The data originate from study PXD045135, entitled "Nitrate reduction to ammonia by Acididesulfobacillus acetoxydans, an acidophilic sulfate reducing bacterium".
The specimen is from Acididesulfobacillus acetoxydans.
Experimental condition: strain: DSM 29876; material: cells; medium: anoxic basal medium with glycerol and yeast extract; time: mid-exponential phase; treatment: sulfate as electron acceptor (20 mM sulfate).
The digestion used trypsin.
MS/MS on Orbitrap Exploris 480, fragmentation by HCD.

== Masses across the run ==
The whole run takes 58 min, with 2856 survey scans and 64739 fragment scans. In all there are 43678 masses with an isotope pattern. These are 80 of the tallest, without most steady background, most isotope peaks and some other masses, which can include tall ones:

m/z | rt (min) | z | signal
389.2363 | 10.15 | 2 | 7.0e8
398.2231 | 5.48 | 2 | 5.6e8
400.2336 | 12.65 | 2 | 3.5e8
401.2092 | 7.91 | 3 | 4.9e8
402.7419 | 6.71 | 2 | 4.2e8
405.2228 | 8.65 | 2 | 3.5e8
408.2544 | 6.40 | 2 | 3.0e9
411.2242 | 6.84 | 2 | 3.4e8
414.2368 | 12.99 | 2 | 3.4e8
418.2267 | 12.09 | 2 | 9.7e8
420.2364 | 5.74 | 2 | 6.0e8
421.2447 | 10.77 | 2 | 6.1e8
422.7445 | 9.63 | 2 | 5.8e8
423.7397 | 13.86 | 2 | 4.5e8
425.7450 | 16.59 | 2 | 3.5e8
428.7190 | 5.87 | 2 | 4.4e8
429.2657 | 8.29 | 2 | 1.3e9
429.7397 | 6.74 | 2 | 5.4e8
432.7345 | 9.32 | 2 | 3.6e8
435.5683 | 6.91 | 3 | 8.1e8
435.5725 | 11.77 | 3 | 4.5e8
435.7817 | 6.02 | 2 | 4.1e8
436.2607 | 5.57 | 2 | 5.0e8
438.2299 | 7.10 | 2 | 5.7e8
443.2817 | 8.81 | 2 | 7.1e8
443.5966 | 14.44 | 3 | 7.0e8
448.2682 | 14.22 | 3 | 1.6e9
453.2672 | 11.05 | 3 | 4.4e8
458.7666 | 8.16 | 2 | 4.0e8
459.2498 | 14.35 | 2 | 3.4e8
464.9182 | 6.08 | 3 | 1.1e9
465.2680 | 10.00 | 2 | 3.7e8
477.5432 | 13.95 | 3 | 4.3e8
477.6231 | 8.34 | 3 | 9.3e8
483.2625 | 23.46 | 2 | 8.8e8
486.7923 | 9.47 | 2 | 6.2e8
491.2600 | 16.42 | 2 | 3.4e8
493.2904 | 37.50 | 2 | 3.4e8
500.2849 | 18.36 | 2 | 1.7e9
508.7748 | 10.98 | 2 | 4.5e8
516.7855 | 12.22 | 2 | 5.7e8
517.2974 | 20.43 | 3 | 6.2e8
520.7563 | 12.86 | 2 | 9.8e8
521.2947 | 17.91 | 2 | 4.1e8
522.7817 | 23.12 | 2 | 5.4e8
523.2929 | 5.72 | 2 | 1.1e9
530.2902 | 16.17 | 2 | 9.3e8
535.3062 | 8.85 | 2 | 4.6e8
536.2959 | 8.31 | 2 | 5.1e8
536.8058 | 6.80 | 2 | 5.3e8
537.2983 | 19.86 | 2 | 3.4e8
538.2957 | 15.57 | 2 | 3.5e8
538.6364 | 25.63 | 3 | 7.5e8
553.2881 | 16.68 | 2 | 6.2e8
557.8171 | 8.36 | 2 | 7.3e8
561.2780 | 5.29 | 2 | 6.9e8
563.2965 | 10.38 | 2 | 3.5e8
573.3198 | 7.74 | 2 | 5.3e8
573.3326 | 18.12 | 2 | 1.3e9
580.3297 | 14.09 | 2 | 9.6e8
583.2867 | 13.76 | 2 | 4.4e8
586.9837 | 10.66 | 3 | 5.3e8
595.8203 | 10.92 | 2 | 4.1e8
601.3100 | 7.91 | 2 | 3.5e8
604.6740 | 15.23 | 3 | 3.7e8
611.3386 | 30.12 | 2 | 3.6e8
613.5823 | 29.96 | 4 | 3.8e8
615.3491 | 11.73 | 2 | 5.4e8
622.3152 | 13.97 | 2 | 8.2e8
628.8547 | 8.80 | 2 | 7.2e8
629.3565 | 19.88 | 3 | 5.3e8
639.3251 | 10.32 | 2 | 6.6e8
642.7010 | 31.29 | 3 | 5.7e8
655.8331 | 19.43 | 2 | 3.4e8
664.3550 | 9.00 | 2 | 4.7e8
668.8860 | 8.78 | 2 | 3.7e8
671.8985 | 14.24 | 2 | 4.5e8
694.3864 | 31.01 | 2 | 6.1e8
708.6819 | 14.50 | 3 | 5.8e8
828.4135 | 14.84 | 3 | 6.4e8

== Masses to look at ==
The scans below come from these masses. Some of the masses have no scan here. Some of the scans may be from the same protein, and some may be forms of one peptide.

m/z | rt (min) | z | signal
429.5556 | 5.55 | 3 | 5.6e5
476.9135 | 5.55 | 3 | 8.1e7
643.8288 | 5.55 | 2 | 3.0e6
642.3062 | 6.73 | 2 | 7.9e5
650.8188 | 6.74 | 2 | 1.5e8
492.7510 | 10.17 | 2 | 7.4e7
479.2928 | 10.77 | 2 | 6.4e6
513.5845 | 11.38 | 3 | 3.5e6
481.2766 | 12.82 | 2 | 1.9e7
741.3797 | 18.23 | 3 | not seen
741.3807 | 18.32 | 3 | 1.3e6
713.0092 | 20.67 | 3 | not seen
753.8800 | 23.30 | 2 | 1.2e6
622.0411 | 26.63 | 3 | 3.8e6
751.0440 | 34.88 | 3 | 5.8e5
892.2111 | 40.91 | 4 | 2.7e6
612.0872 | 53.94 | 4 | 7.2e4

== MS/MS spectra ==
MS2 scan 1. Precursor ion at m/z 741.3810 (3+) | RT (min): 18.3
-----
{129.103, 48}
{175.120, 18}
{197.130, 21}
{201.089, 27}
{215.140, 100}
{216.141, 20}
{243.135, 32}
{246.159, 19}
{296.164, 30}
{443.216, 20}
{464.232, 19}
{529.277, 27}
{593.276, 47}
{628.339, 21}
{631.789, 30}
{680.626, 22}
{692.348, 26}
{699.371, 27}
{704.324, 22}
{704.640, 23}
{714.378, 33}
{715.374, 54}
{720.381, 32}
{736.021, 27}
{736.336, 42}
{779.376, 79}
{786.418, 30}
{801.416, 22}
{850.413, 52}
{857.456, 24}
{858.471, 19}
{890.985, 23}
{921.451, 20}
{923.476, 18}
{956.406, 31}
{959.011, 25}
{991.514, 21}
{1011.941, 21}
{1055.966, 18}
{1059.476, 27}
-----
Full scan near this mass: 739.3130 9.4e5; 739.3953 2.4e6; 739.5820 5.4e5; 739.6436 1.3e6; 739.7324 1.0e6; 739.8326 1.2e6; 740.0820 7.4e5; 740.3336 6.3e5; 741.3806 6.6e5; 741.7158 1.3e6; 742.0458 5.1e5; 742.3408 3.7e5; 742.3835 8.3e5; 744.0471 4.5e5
Interpretation: EIAELKM[+15.9949]KDLNAASVEAAM[+15.9949]R (90%)
From: Large ribosomal subunit protein uL11 (rplK, A0A8S0W6S9)
Fragment matches: y1 175.120, a2 215.140, b2 243.135, b3-H2O 296.164, b4 443.216, y4 464.232, y5-CH4SO 529.277, y5 593.276, y6 692.348, y7-CH4SO 715.374, y7 779.376, y8-CH4SO 786.418, y8 850.413, y9-CH4SO 857.456, y9 921.451

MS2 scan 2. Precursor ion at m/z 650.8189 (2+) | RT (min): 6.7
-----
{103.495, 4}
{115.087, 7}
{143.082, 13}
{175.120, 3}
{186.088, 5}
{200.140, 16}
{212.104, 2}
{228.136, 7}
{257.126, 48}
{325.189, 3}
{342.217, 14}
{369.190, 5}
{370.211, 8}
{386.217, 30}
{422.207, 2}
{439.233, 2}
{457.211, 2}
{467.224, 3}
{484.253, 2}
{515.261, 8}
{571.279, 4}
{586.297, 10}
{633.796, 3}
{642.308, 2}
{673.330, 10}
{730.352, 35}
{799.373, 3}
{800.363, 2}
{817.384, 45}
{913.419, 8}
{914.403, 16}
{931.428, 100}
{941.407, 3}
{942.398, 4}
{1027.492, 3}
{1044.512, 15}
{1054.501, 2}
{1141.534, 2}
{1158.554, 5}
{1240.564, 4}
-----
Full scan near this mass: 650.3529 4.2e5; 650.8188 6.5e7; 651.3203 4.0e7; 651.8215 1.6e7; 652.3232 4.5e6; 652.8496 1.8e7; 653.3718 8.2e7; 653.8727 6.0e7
Interpretation: AANINSGSAEPNR (99%)
From: Large ribosomal subunit protein uL11 (rplK, A0A8S0W6S9)
Fragment matches: a2 115.087, b2 143.082, y1 175.120, internal AN 186.088, internal NI-CO 200.140, internal PN 212.104, internal NI 228.136, b3 257.126, a4 342.217, y3-NH3 369.190, b4 370.211, y3 386.217, y9-H2O^2 457.211, b5-NH3 467.224, b5 484.253, y4 515.261, y5 586.297, parent-NH3^2 642.308, y6 673.330, y7 730.352, y8-H2O 799.373, y8-NH3 800.363, y8 817.384, y9-H2O 913.419, y9-NH3 914.403, y9 931.428, y10-NH3 1027.492, y10 1044.512, y11-NH3 1141.534, y11 1158.554

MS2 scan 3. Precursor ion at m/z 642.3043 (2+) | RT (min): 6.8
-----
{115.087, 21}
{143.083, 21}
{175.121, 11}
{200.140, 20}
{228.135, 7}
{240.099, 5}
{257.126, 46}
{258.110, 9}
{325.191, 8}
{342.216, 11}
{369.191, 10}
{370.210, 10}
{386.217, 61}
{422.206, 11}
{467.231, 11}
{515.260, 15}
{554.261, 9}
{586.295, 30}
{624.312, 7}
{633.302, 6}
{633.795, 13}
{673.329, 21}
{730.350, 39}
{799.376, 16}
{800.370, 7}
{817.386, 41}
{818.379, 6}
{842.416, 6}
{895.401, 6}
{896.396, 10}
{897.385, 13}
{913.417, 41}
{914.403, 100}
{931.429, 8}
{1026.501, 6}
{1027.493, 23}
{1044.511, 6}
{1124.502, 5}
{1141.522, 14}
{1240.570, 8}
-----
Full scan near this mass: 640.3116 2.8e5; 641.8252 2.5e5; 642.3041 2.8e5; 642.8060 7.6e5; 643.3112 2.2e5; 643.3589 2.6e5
Compared with scan 2, this peptide measures about 17.03 Da lighter. Shared peaks include scan 2's b4, y1, y3, y4, y5, y6, y7 and y8. Moved by the same mass: that scan's b5 to 467.231, y9 to 914.403, y10 to 1027.493, y11 to 1141.522.
Interpretation: AANIN[-17.0265]SGSAEPNR (75%) or something unlisted (25%)
From: Large ribosomal subunit protein uL11 (rplK, A0A8S0W6S9), if the peptide is right
Fragment matches: a2 115.087, b2 143.083, y1 175.121, internal NI-CO 200.140, internal NI 228.135, b3-NH3 240.099, b3 257.126, a4 342.216, y3-NH3 369.191, b4 370.210, y3 386.217, b5 467.231, y4 515.260, b6 554.261, y5 586.295, parent-H2O^2 633.302, parent-NH3^2 633.795, y6 673.329, y7 730.350, y8-H2O 799.376, y8-NH3 800.370, y8 817.386, y9-H2O 896.396, y9-NH3 897.385, y9 914.403, y10 1027.493, y11-NH3 1124.502, y11 1141.522

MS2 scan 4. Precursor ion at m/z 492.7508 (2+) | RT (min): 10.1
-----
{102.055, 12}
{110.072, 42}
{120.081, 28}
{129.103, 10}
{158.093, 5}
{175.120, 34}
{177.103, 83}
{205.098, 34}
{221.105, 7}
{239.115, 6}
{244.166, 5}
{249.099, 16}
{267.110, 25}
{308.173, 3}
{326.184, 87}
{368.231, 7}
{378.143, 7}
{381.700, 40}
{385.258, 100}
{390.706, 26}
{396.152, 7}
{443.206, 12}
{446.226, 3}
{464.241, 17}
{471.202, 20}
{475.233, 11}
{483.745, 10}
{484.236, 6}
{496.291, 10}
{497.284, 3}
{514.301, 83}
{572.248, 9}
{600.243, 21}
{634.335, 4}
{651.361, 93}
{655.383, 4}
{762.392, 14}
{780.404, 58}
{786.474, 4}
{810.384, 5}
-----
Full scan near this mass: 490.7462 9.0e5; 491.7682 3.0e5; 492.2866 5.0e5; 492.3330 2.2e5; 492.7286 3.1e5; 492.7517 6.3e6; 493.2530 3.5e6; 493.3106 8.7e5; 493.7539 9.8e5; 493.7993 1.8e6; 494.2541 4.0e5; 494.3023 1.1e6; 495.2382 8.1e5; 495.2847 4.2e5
Interpretation: GFEHEPLR (99%)
From: CxxC-x17-CxxC domain protein (DEACI_0336, A0A8S0W6B8)
Fragment matches: imm(E) 102.055, imm(H) 110.072, imm(F) 120.081, y1-NH3 158.093, y1 175.120, a2 177.103, b2 205.098, internal EH-CO 239.115, internal EH-H2O 249.099, internal EH 267.110, y5^2 326.184, y3-NH3 368.231, internal EHE-H2O 378.143, y6-H2O^2 381.700, y3 385.258, y6^2 390.706, internal EHE 396.152, a4 443.206, y7^2 464.241, b4 471.202, parent-H2O^2 483.745, parent-NH3^2 484.236, y4-H2O 496.291, y4 514.301, a5 572.248, b5 600.243, y5-NH3 634.335, y5 651.361, y6-H2O 762.392, y6 780.404, b7 810.384

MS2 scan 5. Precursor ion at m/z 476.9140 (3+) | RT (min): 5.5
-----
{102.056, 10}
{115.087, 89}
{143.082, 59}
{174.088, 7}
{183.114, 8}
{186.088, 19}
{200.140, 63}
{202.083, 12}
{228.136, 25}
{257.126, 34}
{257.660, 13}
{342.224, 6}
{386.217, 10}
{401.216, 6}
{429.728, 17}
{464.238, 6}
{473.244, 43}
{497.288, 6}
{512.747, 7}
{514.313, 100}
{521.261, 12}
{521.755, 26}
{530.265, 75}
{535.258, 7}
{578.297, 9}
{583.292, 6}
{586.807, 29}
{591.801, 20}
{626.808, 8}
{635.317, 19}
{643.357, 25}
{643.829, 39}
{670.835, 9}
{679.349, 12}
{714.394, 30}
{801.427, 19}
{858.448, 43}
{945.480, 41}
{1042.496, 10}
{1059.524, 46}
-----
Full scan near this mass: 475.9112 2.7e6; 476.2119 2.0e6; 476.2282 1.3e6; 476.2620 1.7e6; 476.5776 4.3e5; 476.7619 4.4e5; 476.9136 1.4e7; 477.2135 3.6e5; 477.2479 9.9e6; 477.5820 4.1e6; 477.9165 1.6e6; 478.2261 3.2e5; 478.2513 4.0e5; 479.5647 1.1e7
Compared with scan 2, the neutral mass is about 128.10 Da heavier. Recurring here: scan 2's b2 and b3. Shifted by that mass: scan 2's y3 to 514.313 (y4 here), y4 to 643.357 (y5 here), y5 to 714.394 (y6 here), y6 to 801.427 (y7 here), y7 to 858.448 (y8 here).
Interpretation: AANINSGSAEPNRK (99%)
From: Large ribosomal subunit protein uL11 (rplK, A0A8S0W6S9)
Fragment matches: imm(E) 102.056, a2 115.087, b2 143.082, internal NS-CO 174.088, internal AN 186.088, internal NI-CO 200.140, internal NS 202.083, internal NI 228.136, b3 257.126, y4^2 257.660, y7^2 401.216, y8^2 429.728, y9-H2O^2 464.238, y9^2 473.244, y4-NH3 497.288, y4 514.313, y10-H2O^2 521.261, y10-NH3^2 521.755, y10^2 530.265, y11-NH3^2 578.297, y11^2 586.807, y12-NH3^2 635.317, y5 643.357, y12^2 643.829, y13-NH3^2 670.835, y13^2 679.349, y6 714.394, y7 801.427, y8 858.448, y9 945.480, y10-NH3 1042.496, y10 1059.524

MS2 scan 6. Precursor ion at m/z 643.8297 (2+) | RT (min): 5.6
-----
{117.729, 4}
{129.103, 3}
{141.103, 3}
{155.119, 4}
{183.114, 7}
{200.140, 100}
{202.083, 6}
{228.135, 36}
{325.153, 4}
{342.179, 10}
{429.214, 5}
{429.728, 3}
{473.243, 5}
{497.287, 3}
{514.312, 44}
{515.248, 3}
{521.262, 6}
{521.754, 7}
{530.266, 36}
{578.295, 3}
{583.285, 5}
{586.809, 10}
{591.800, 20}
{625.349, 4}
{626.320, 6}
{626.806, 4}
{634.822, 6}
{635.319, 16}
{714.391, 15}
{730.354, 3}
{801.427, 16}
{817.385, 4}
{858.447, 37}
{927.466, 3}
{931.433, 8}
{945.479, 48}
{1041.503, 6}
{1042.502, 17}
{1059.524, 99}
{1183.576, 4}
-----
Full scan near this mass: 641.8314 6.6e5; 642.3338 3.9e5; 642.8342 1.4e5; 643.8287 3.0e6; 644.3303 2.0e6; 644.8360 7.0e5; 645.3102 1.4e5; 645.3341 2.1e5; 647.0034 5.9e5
Against scan 5, this peptide measures about 142.08 Da lighter. The two peak together, so the shorter may have broken off the longer in the ion source. Recurring here: that scan's y7, y8, y8^2, y9, y9^2, y10, y10^2 and y11^2.
Interpretation: NINSGSAEPNRK (99%)
From: Large ribosomal subunit protein uL11 (rplK, A0A8S0W6S9)
Fragment matches: y1-H2O 129.103, a2 200.140, internal NS 202.083, b2 228.135, b3-NH3 325.153, b3 342.179, b4 429.214, y8^2 429.728, y9^2 473.243, y4-NH3 497.287, y4 514.312, y10-H2O^2 521.262, y10-NH3^2 521.754, y10^2 530.266, y11-NH3^2 578.295, y11^2 586.809, y5-H2O 625.349, parent-H2O^2 634.822, parent-NH3^2 635.319, y6 714.391, y7 801.427, y8 858.447, y9-H2O 927.466, y9 945.479, y10-NH3 1042.502, y10 1059.524

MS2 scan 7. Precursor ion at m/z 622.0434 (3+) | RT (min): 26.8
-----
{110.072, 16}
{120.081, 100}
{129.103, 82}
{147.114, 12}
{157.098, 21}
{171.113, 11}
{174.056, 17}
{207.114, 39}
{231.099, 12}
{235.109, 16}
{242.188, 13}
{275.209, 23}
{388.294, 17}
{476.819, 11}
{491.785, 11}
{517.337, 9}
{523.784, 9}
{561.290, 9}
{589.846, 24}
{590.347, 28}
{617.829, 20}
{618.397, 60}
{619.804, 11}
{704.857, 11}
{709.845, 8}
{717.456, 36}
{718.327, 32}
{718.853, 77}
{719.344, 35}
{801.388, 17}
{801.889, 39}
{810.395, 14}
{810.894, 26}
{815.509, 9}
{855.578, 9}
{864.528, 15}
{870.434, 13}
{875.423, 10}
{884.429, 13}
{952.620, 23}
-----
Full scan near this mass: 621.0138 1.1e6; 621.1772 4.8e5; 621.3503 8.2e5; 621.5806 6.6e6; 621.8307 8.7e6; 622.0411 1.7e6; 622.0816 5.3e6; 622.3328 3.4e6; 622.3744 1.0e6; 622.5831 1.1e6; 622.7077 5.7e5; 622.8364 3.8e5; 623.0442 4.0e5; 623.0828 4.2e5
Interpretation: SFSFITKTPPASVLLKK (90%)
From: Large ribosomal subunit protein uL11 (rplK, A0A8S0W6S9)
Fragment matches: imm(F) 120.081, y1-H2O 129.103, y1 147.114, a2 207.114, b2 235.109, y2 275.209, y3 388.294, y9^2 476.819, y15^2 815.509, y8 855.578, y9 952.620

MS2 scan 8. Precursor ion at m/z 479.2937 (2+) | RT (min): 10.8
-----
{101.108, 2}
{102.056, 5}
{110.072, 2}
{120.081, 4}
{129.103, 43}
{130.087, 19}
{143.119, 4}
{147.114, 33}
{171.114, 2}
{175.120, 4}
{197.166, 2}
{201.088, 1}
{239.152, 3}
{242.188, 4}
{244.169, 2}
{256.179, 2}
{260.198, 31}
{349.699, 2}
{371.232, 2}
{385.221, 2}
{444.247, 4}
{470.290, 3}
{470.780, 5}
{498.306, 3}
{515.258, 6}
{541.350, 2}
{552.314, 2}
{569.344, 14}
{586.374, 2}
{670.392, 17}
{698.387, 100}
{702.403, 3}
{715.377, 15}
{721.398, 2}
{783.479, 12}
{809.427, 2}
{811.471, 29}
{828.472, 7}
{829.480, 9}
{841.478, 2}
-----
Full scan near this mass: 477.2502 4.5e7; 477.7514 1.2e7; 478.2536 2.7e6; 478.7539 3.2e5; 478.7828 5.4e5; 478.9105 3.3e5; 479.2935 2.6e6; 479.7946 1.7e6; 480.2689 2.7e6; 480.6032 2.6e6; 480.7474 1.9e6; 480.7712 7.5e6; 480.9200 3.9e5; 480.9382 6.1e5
Interpretation: VREIAELK (99%)
From: Large ribosomal subunit protein uL11 (rplK, A0A8S0W6S9)
Fragment matches: imm(K) 101.108, imm(E) 102.056, y1-H2O 129.103, y1-NH3 130.087, y1 147.114, internal AE 201.088, b2-NH3 239.152, y2-H2O 242.188, b2 256.179, y2 260.198, b6^2 349.699, y3-H2O 371.232, b3 385.221, parent-H2O^2 470.290, parent-NH3^2 470.780, b4 498.306, a5 541.350, b5-NH3 552.314, b5 569.344, a6 670.392, b6 698.387, y6 702.403, a7 783.479, b7 811.471, y7-NH3 841.478

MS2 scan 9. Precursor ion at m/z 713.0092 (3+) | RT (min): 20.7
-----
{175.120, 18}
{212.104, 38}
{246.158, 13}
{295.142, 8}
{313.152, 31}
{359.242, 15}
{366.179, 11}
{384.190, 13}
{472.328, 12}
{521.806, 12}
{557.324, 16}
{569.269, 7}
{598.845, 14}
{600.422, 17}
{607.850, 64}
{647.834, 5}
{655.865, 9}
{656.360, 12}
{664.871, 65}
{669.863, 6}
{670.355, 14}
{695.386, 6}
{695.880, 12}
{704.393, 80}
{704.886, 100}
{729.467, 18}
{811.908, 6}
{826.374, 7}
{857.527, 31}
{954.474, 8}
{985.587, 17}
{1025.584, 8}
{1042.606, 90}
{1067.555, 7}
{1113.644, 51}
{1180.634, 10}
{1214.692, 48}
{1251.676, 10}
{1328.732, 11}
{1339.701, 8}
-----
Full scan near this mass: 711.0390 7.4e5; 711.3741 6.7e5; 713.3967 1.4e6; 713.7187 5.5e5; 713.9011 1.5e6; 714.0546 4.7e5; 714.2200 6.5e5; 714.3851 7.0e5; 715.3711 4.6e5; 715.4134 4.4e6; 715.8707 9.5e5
Interpretation: AGEQEFYAEKGFEHEPLR (40%) or something unlisted (60%)
From: CxxC-x17-CxxC domain protein (DEACI_0336, A0A8S0W6B8), if the peptide is right
Fragment matches: y1 175.120, y11-H2O^2 647.834, y13^2 811.908

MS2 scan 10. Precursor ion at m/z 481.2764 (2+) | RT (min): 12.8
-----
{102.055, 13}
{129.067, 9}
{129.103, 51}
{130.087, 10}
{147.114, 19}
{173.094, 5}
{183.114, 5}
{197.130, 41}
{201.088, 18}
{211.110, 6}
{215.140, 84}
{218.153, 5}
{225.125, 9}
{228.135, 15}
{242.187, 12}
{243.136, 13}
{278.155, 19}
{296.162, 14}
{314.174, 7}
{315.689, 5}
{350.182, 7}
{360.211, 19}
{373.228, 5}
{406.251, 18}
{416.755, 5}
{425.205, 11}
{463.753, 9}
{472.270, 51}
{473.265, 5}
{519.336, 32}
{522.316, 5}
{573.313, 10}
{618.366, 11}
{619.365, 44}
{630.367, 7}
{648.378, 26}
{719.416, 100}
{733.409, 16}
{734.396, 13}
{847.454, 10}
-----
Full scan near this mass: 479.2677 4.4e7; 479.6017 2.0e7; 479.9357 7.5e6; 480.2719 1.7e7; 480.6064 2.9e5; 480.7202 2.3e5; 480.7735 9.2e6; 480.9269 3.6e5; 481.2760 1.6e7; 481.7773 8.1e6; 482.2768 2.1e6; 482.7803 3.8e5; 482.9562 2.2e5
Interpretation: EIAELKMK (99%)
From: Large ribosomal subunit protein uL11 (rplK, A0A8S0W6S9)
Fragment matches: a1 102.055, y1-H2O 129.103, y1-NH3 130.087, y1 147.114, internal AE-CO 173.094, internal AE 201.088, a2 215.140, b2-H2O 225.125, internal LK 242.187, b2 243.136, y2 278.155, b3-H2O 296.162, b3 314.174, y5-H2O^2 315.689, y6^2 360.211, internal LKM 373.228, y3 406.251, y7^2 416.755, b4-H2O 425.205, parent-H2O^2 472.270, y4 519.336, y5-H2O 630.367, y5 648.378, y6 719.416

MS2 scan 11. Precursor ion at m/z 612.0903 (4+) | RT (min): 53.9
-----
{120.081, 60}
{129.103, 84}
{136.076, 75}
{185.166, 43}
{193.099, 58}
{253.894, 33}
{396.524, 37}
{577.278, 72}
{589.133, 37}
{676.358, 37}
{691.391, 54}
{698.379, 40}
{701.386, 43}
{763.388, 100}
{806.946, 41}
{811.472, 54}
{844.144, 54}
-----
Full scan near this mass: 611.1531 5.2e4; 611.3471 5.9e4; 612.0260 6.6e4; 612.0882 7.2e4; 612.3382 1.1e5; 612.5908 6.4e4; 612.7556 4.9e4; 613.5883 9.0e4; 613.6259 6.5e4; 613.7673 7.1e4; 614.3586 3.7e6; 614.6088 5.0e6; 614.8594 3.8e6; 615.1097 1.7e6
Interpretation: VREIAELKMKDLNAASVEAAMR (60%) or something unlisted (40%)
From: Large ribosomal subunit protein uL11 (rplK, A0A8S0W6S9), if the peptide is right
Fragment matches: b2-NH3^2 120.081, y5 577.278, y6 676.358, b6 698.379, y7 763.388, b7 811.472

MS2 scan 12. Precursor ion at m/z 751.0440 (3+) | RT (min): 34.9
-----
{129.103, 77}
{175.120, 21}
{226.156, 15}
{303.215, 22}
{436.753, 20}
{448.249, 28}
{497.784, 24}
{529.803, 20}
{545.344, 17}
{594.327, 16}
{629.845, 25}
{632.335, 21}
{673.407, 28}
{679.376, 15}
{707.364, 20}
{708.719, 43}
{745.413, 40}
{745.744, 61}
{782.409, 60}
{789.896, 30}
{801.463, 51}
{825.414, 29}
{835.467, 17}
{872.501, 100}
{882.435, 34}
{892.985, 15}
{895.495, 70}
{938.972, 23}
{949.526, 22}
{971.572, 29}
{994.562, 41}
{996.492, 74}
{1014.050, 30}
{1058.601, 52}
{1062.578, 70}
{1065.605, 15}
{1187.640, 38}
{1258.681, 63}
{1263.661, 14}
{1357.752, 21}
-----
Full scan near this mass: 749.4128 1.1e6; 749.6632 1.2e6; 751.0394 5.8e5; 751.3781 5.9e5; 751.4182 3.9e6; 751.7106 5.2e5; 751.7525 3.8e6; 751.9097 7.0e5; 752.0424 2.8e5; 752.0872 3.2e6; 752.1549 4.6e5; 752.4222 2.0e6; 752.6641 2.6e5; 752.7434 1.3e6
Interpretation: MKDLNAASVEAAMRMVEGTAR (90%)
From: Large ribosomal subunit protein uL11 (rplK, A0A8S0W6S9)
Fragment matches: y1 175.120, y6 632.335, y20^3 707.364, y15^2 789.896, y16^2 825.414, y17^2 882.435, y18^2 938.972, y19^2 996.492

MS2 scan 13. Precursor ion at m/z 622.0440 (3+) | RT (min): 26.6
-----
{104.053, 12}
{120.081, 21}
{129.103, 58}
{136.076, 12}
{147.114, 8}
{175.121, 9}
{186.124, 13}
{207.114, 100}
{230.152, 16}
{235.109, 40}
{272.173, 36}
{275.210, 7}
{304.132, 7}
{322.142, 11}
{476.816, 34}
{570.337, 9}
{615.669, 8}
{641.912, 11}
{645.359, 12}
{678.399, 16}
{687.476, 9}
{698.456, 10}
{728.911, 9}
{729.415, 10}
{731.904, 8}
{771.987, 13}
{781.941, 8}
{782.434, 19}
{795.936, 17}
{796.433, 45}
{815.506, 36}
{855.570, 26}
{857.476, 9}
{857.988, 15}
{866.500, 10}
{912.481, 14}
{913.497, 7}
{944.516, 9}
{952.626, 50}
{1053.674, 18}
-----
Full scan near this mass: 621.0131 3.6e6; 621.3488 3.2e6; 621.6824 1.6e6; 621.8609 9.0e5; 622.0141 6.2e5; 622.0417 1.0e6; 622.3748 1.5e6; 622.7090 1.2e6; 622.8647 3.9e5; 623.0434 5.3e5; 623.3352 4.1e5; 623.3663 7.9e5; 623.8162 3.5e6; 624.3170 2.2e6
The same precursor as scan 7 and at about the same time. Recurring here: that scan's b2, y1, y2, y8, y9, y9^2 and y15^2.
Interpretation: SFSFITKTPPASVLLKK (99%)
From: Large ribosomal subunit protein uL11 (rplK, A0A8S0W6S9)
Fragment matches: imm(F) 120.081, y1-H2O 129.103, y1 147.114, a2 207.114, internal TK 230.152, b2 235.109, y2 275.210, b3-H2O 304.132, b3 322.142, y9^2 476.816, y12^2 641.912, y6 687.476, y13^2 698.456, y14^2 771.987, y15^2 815.506, y8 855.570, b8 912.481, y9 952.626, y10 1053.674

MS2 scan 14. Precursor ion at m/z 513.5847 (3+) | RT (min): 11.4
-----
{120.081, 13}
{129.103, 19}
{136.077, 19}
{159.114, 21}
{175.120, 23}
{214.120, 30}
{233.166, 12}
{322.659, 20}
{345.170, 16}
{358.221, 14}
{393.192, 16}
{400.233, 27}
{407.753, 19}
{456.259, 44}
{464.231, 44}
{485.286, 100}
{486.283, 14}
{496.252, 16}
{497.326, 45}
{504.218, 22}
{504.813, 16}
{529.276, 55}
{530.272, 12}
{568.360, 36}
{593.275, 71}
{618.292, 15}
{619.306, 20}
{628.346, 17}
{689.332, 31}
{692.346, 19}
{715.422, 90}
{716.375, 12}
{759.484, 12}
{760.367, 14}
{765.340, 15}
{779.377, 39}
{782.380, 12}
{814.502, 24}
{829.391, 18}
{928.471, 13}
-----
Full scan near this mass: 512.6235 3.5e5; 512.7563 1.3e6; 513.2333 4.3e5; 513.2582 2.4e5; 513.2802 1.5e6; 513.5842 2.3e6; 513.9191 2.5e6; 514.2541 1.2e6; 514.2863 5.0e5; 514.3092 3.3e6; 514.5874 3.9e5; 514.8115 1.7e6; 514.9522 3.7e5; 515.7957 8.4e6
Relative to scan 1, the neutral mass is about 683.39 Da lighter. Shared peaks include that scan's y1, y4, y5, y6 and y7.
Interpretation: M[+15.9949]KDLNAASVEAAM[+15.9949]R (99%)
From: Large ribosomal subunit protein uL11 (rplK, A0A8S0W6S9)
Fragment matches: y1 175.120, b6^2 345.170, y3 393.192, y4-CH4SO 400.233, y4 464.231, y5-CH4SO 529.276, y5 593.275, b5 618.292, y6-CH4SO 628.346, b6 689.332, y6 692.346, b7 760.367, y7 779.377, b8-H2O 829.391, b9-H2O 928.471

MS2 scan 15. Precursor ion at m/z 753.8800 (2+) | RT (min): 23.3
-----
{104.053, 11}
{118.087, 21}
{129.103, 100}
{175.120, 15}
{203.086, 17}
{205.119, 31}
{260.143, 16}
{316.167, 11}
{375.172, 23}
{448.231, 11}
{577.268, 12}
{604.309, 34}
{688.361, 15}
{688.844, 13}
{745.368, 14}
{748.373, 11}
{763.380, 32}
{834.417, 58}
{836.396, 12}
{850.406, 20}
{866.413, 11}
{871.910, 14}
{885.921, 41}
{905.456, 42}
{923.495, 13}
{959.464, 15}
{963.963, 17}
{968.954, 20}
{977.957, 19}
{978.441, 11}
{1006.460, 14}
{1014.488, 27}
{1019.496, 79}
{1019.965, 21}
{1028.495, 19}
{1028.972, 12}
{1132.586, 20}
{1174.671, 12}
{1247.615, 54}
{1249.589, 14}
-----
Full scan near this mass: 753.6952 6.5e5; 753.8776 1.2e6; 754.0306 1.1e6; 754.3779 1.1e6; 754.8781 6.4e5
Interpretation: MKDLNAASVEAAMR (99%)
From: Large ribosomal subunit protein uL11 (rplK, A0A8S0W6S9)
Fragment matches: imm(M) 104.053, y1 175.120, internal AM 203.086, b2 260.143, b3 375.172, y4 448.231, y13^2 688.361, parent-NH3^2 745.368, y7 763.380, y8 834.417, y9 905.456, y10 1019.496, y11 1132.586, y12 1247.615

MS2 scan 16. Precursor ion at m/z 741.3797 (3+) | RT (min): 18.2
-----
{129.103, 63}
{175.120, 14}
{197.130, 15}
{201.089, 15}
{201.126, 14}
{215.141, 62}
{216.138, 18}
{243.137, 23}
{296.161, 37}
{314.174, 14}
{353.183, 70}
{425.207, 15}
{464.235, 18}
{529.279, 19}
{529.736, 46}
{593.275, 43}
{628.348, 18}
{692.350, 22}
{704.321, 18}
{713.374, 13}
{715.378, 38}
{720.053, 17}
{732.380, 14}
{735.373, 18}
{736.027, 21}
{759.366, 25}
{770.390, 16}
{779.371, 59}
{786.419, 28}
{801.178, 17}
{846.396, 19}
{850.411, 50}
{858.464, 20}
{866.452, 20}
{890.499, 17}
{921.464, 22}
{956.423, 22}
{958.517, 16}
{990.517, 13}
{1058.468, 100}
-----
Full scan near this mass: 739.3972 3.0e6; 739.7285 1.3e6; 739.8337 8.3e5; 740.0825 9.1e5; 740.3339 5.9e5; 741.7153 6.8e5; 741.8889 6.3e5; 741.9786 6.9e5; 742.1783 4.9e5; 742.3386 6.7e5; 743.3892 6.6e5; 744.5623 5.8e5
Same precursor as scan 1 and at about the same time. Shared peaks include scan 1's b2, y1, y4, y5, y6, y7, y8 and y9.
Interpretation: EIAELKM[+15.9949]KDLNAASVEAAM[+15.9949]R (90%)
From: Large ribosomal subunit protein uL11 (rplK, A0A8S0W6S9)
Fragment matches: y1 175.120, a2 215.141, b2 243.137, b3-H2O 296.161, b3 314.174, b4-H2O 425.207, y4 464.235, b9-NH3^2 529.279, y5 593.275, y6-CH4SO 628.348, y6 692.350, b13-H2O^2 713.374, y7-CH4SO 715.378, parent-CH4SO^3 720.053, parent-H2O^3 735.373, y7 779.371, y8-CH4SO 786.419, y8 850.411, y9 921.464, y18^2 990.517

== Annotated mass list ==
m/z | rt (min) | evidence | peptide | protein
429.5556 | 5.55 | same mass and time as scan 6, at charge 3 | NINSGSAEPNRK | rplK
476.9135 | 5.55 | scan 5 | AANINSGSAEPNRK | rplK
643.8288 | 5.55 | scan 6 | NINSGSAEPNRK | rplK
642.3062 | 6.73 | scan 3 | AANIN[-17.0265]SGSAEPNR (uncertain) | rplK, if the peptide is right
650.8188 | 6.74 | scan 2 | AANINSGSAEPNR | rplK
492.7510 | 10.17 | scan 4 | GFEHEPLR | CxxC-x17-CxxC domain protein (A0A8S0W6B8)
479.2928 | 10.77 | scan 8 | VREIAELK | rplK
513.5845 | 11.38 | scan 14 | M[+15.9949]KDLNAASVEAAM[+15.9949]R | rplK
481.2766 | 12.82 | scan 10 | EIAELKMK | rplK
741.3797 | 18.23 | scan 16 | EIAELKM[+15.9949]KDLNAASVEAAM[+15.9949]R | rplK
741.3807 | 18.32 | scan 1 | EIAELKM[+15.9949]KDLNAASVEAAM[+15.9949]R | rplK
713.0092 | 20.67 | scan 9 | AGEQEFYAEKGFEHEPLR (only a guess) | CxxC-x17-CxxC domain protein (A0A8S0W6B8), if the peptide is right
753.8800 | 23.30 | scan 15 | MKDLNAASVEAAMR | rplK
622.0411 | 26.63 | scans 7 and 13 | SFSFITKTPPASVLLKK | rplK
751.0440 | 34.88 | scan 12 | MKDLNAASVEAAMRMVEGTAR | rplK
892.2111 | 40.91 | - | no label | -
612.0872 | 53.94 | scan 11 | VREIAELKMKDLNAASVEAAMR (uncertain) | rplK, if the peptide is right

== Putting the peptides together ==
- Scans 1, 2, 5, 6, 7, 8, 10, 12, 13, 14, 15 and 16: 9 peptides of Large ribosomal subunit protein uL11 (rplK, A0A8S0W6S9). These scans cover residues 65-95 and 105-133 of its 141 residues. Scans 3 and 11 may belong here too.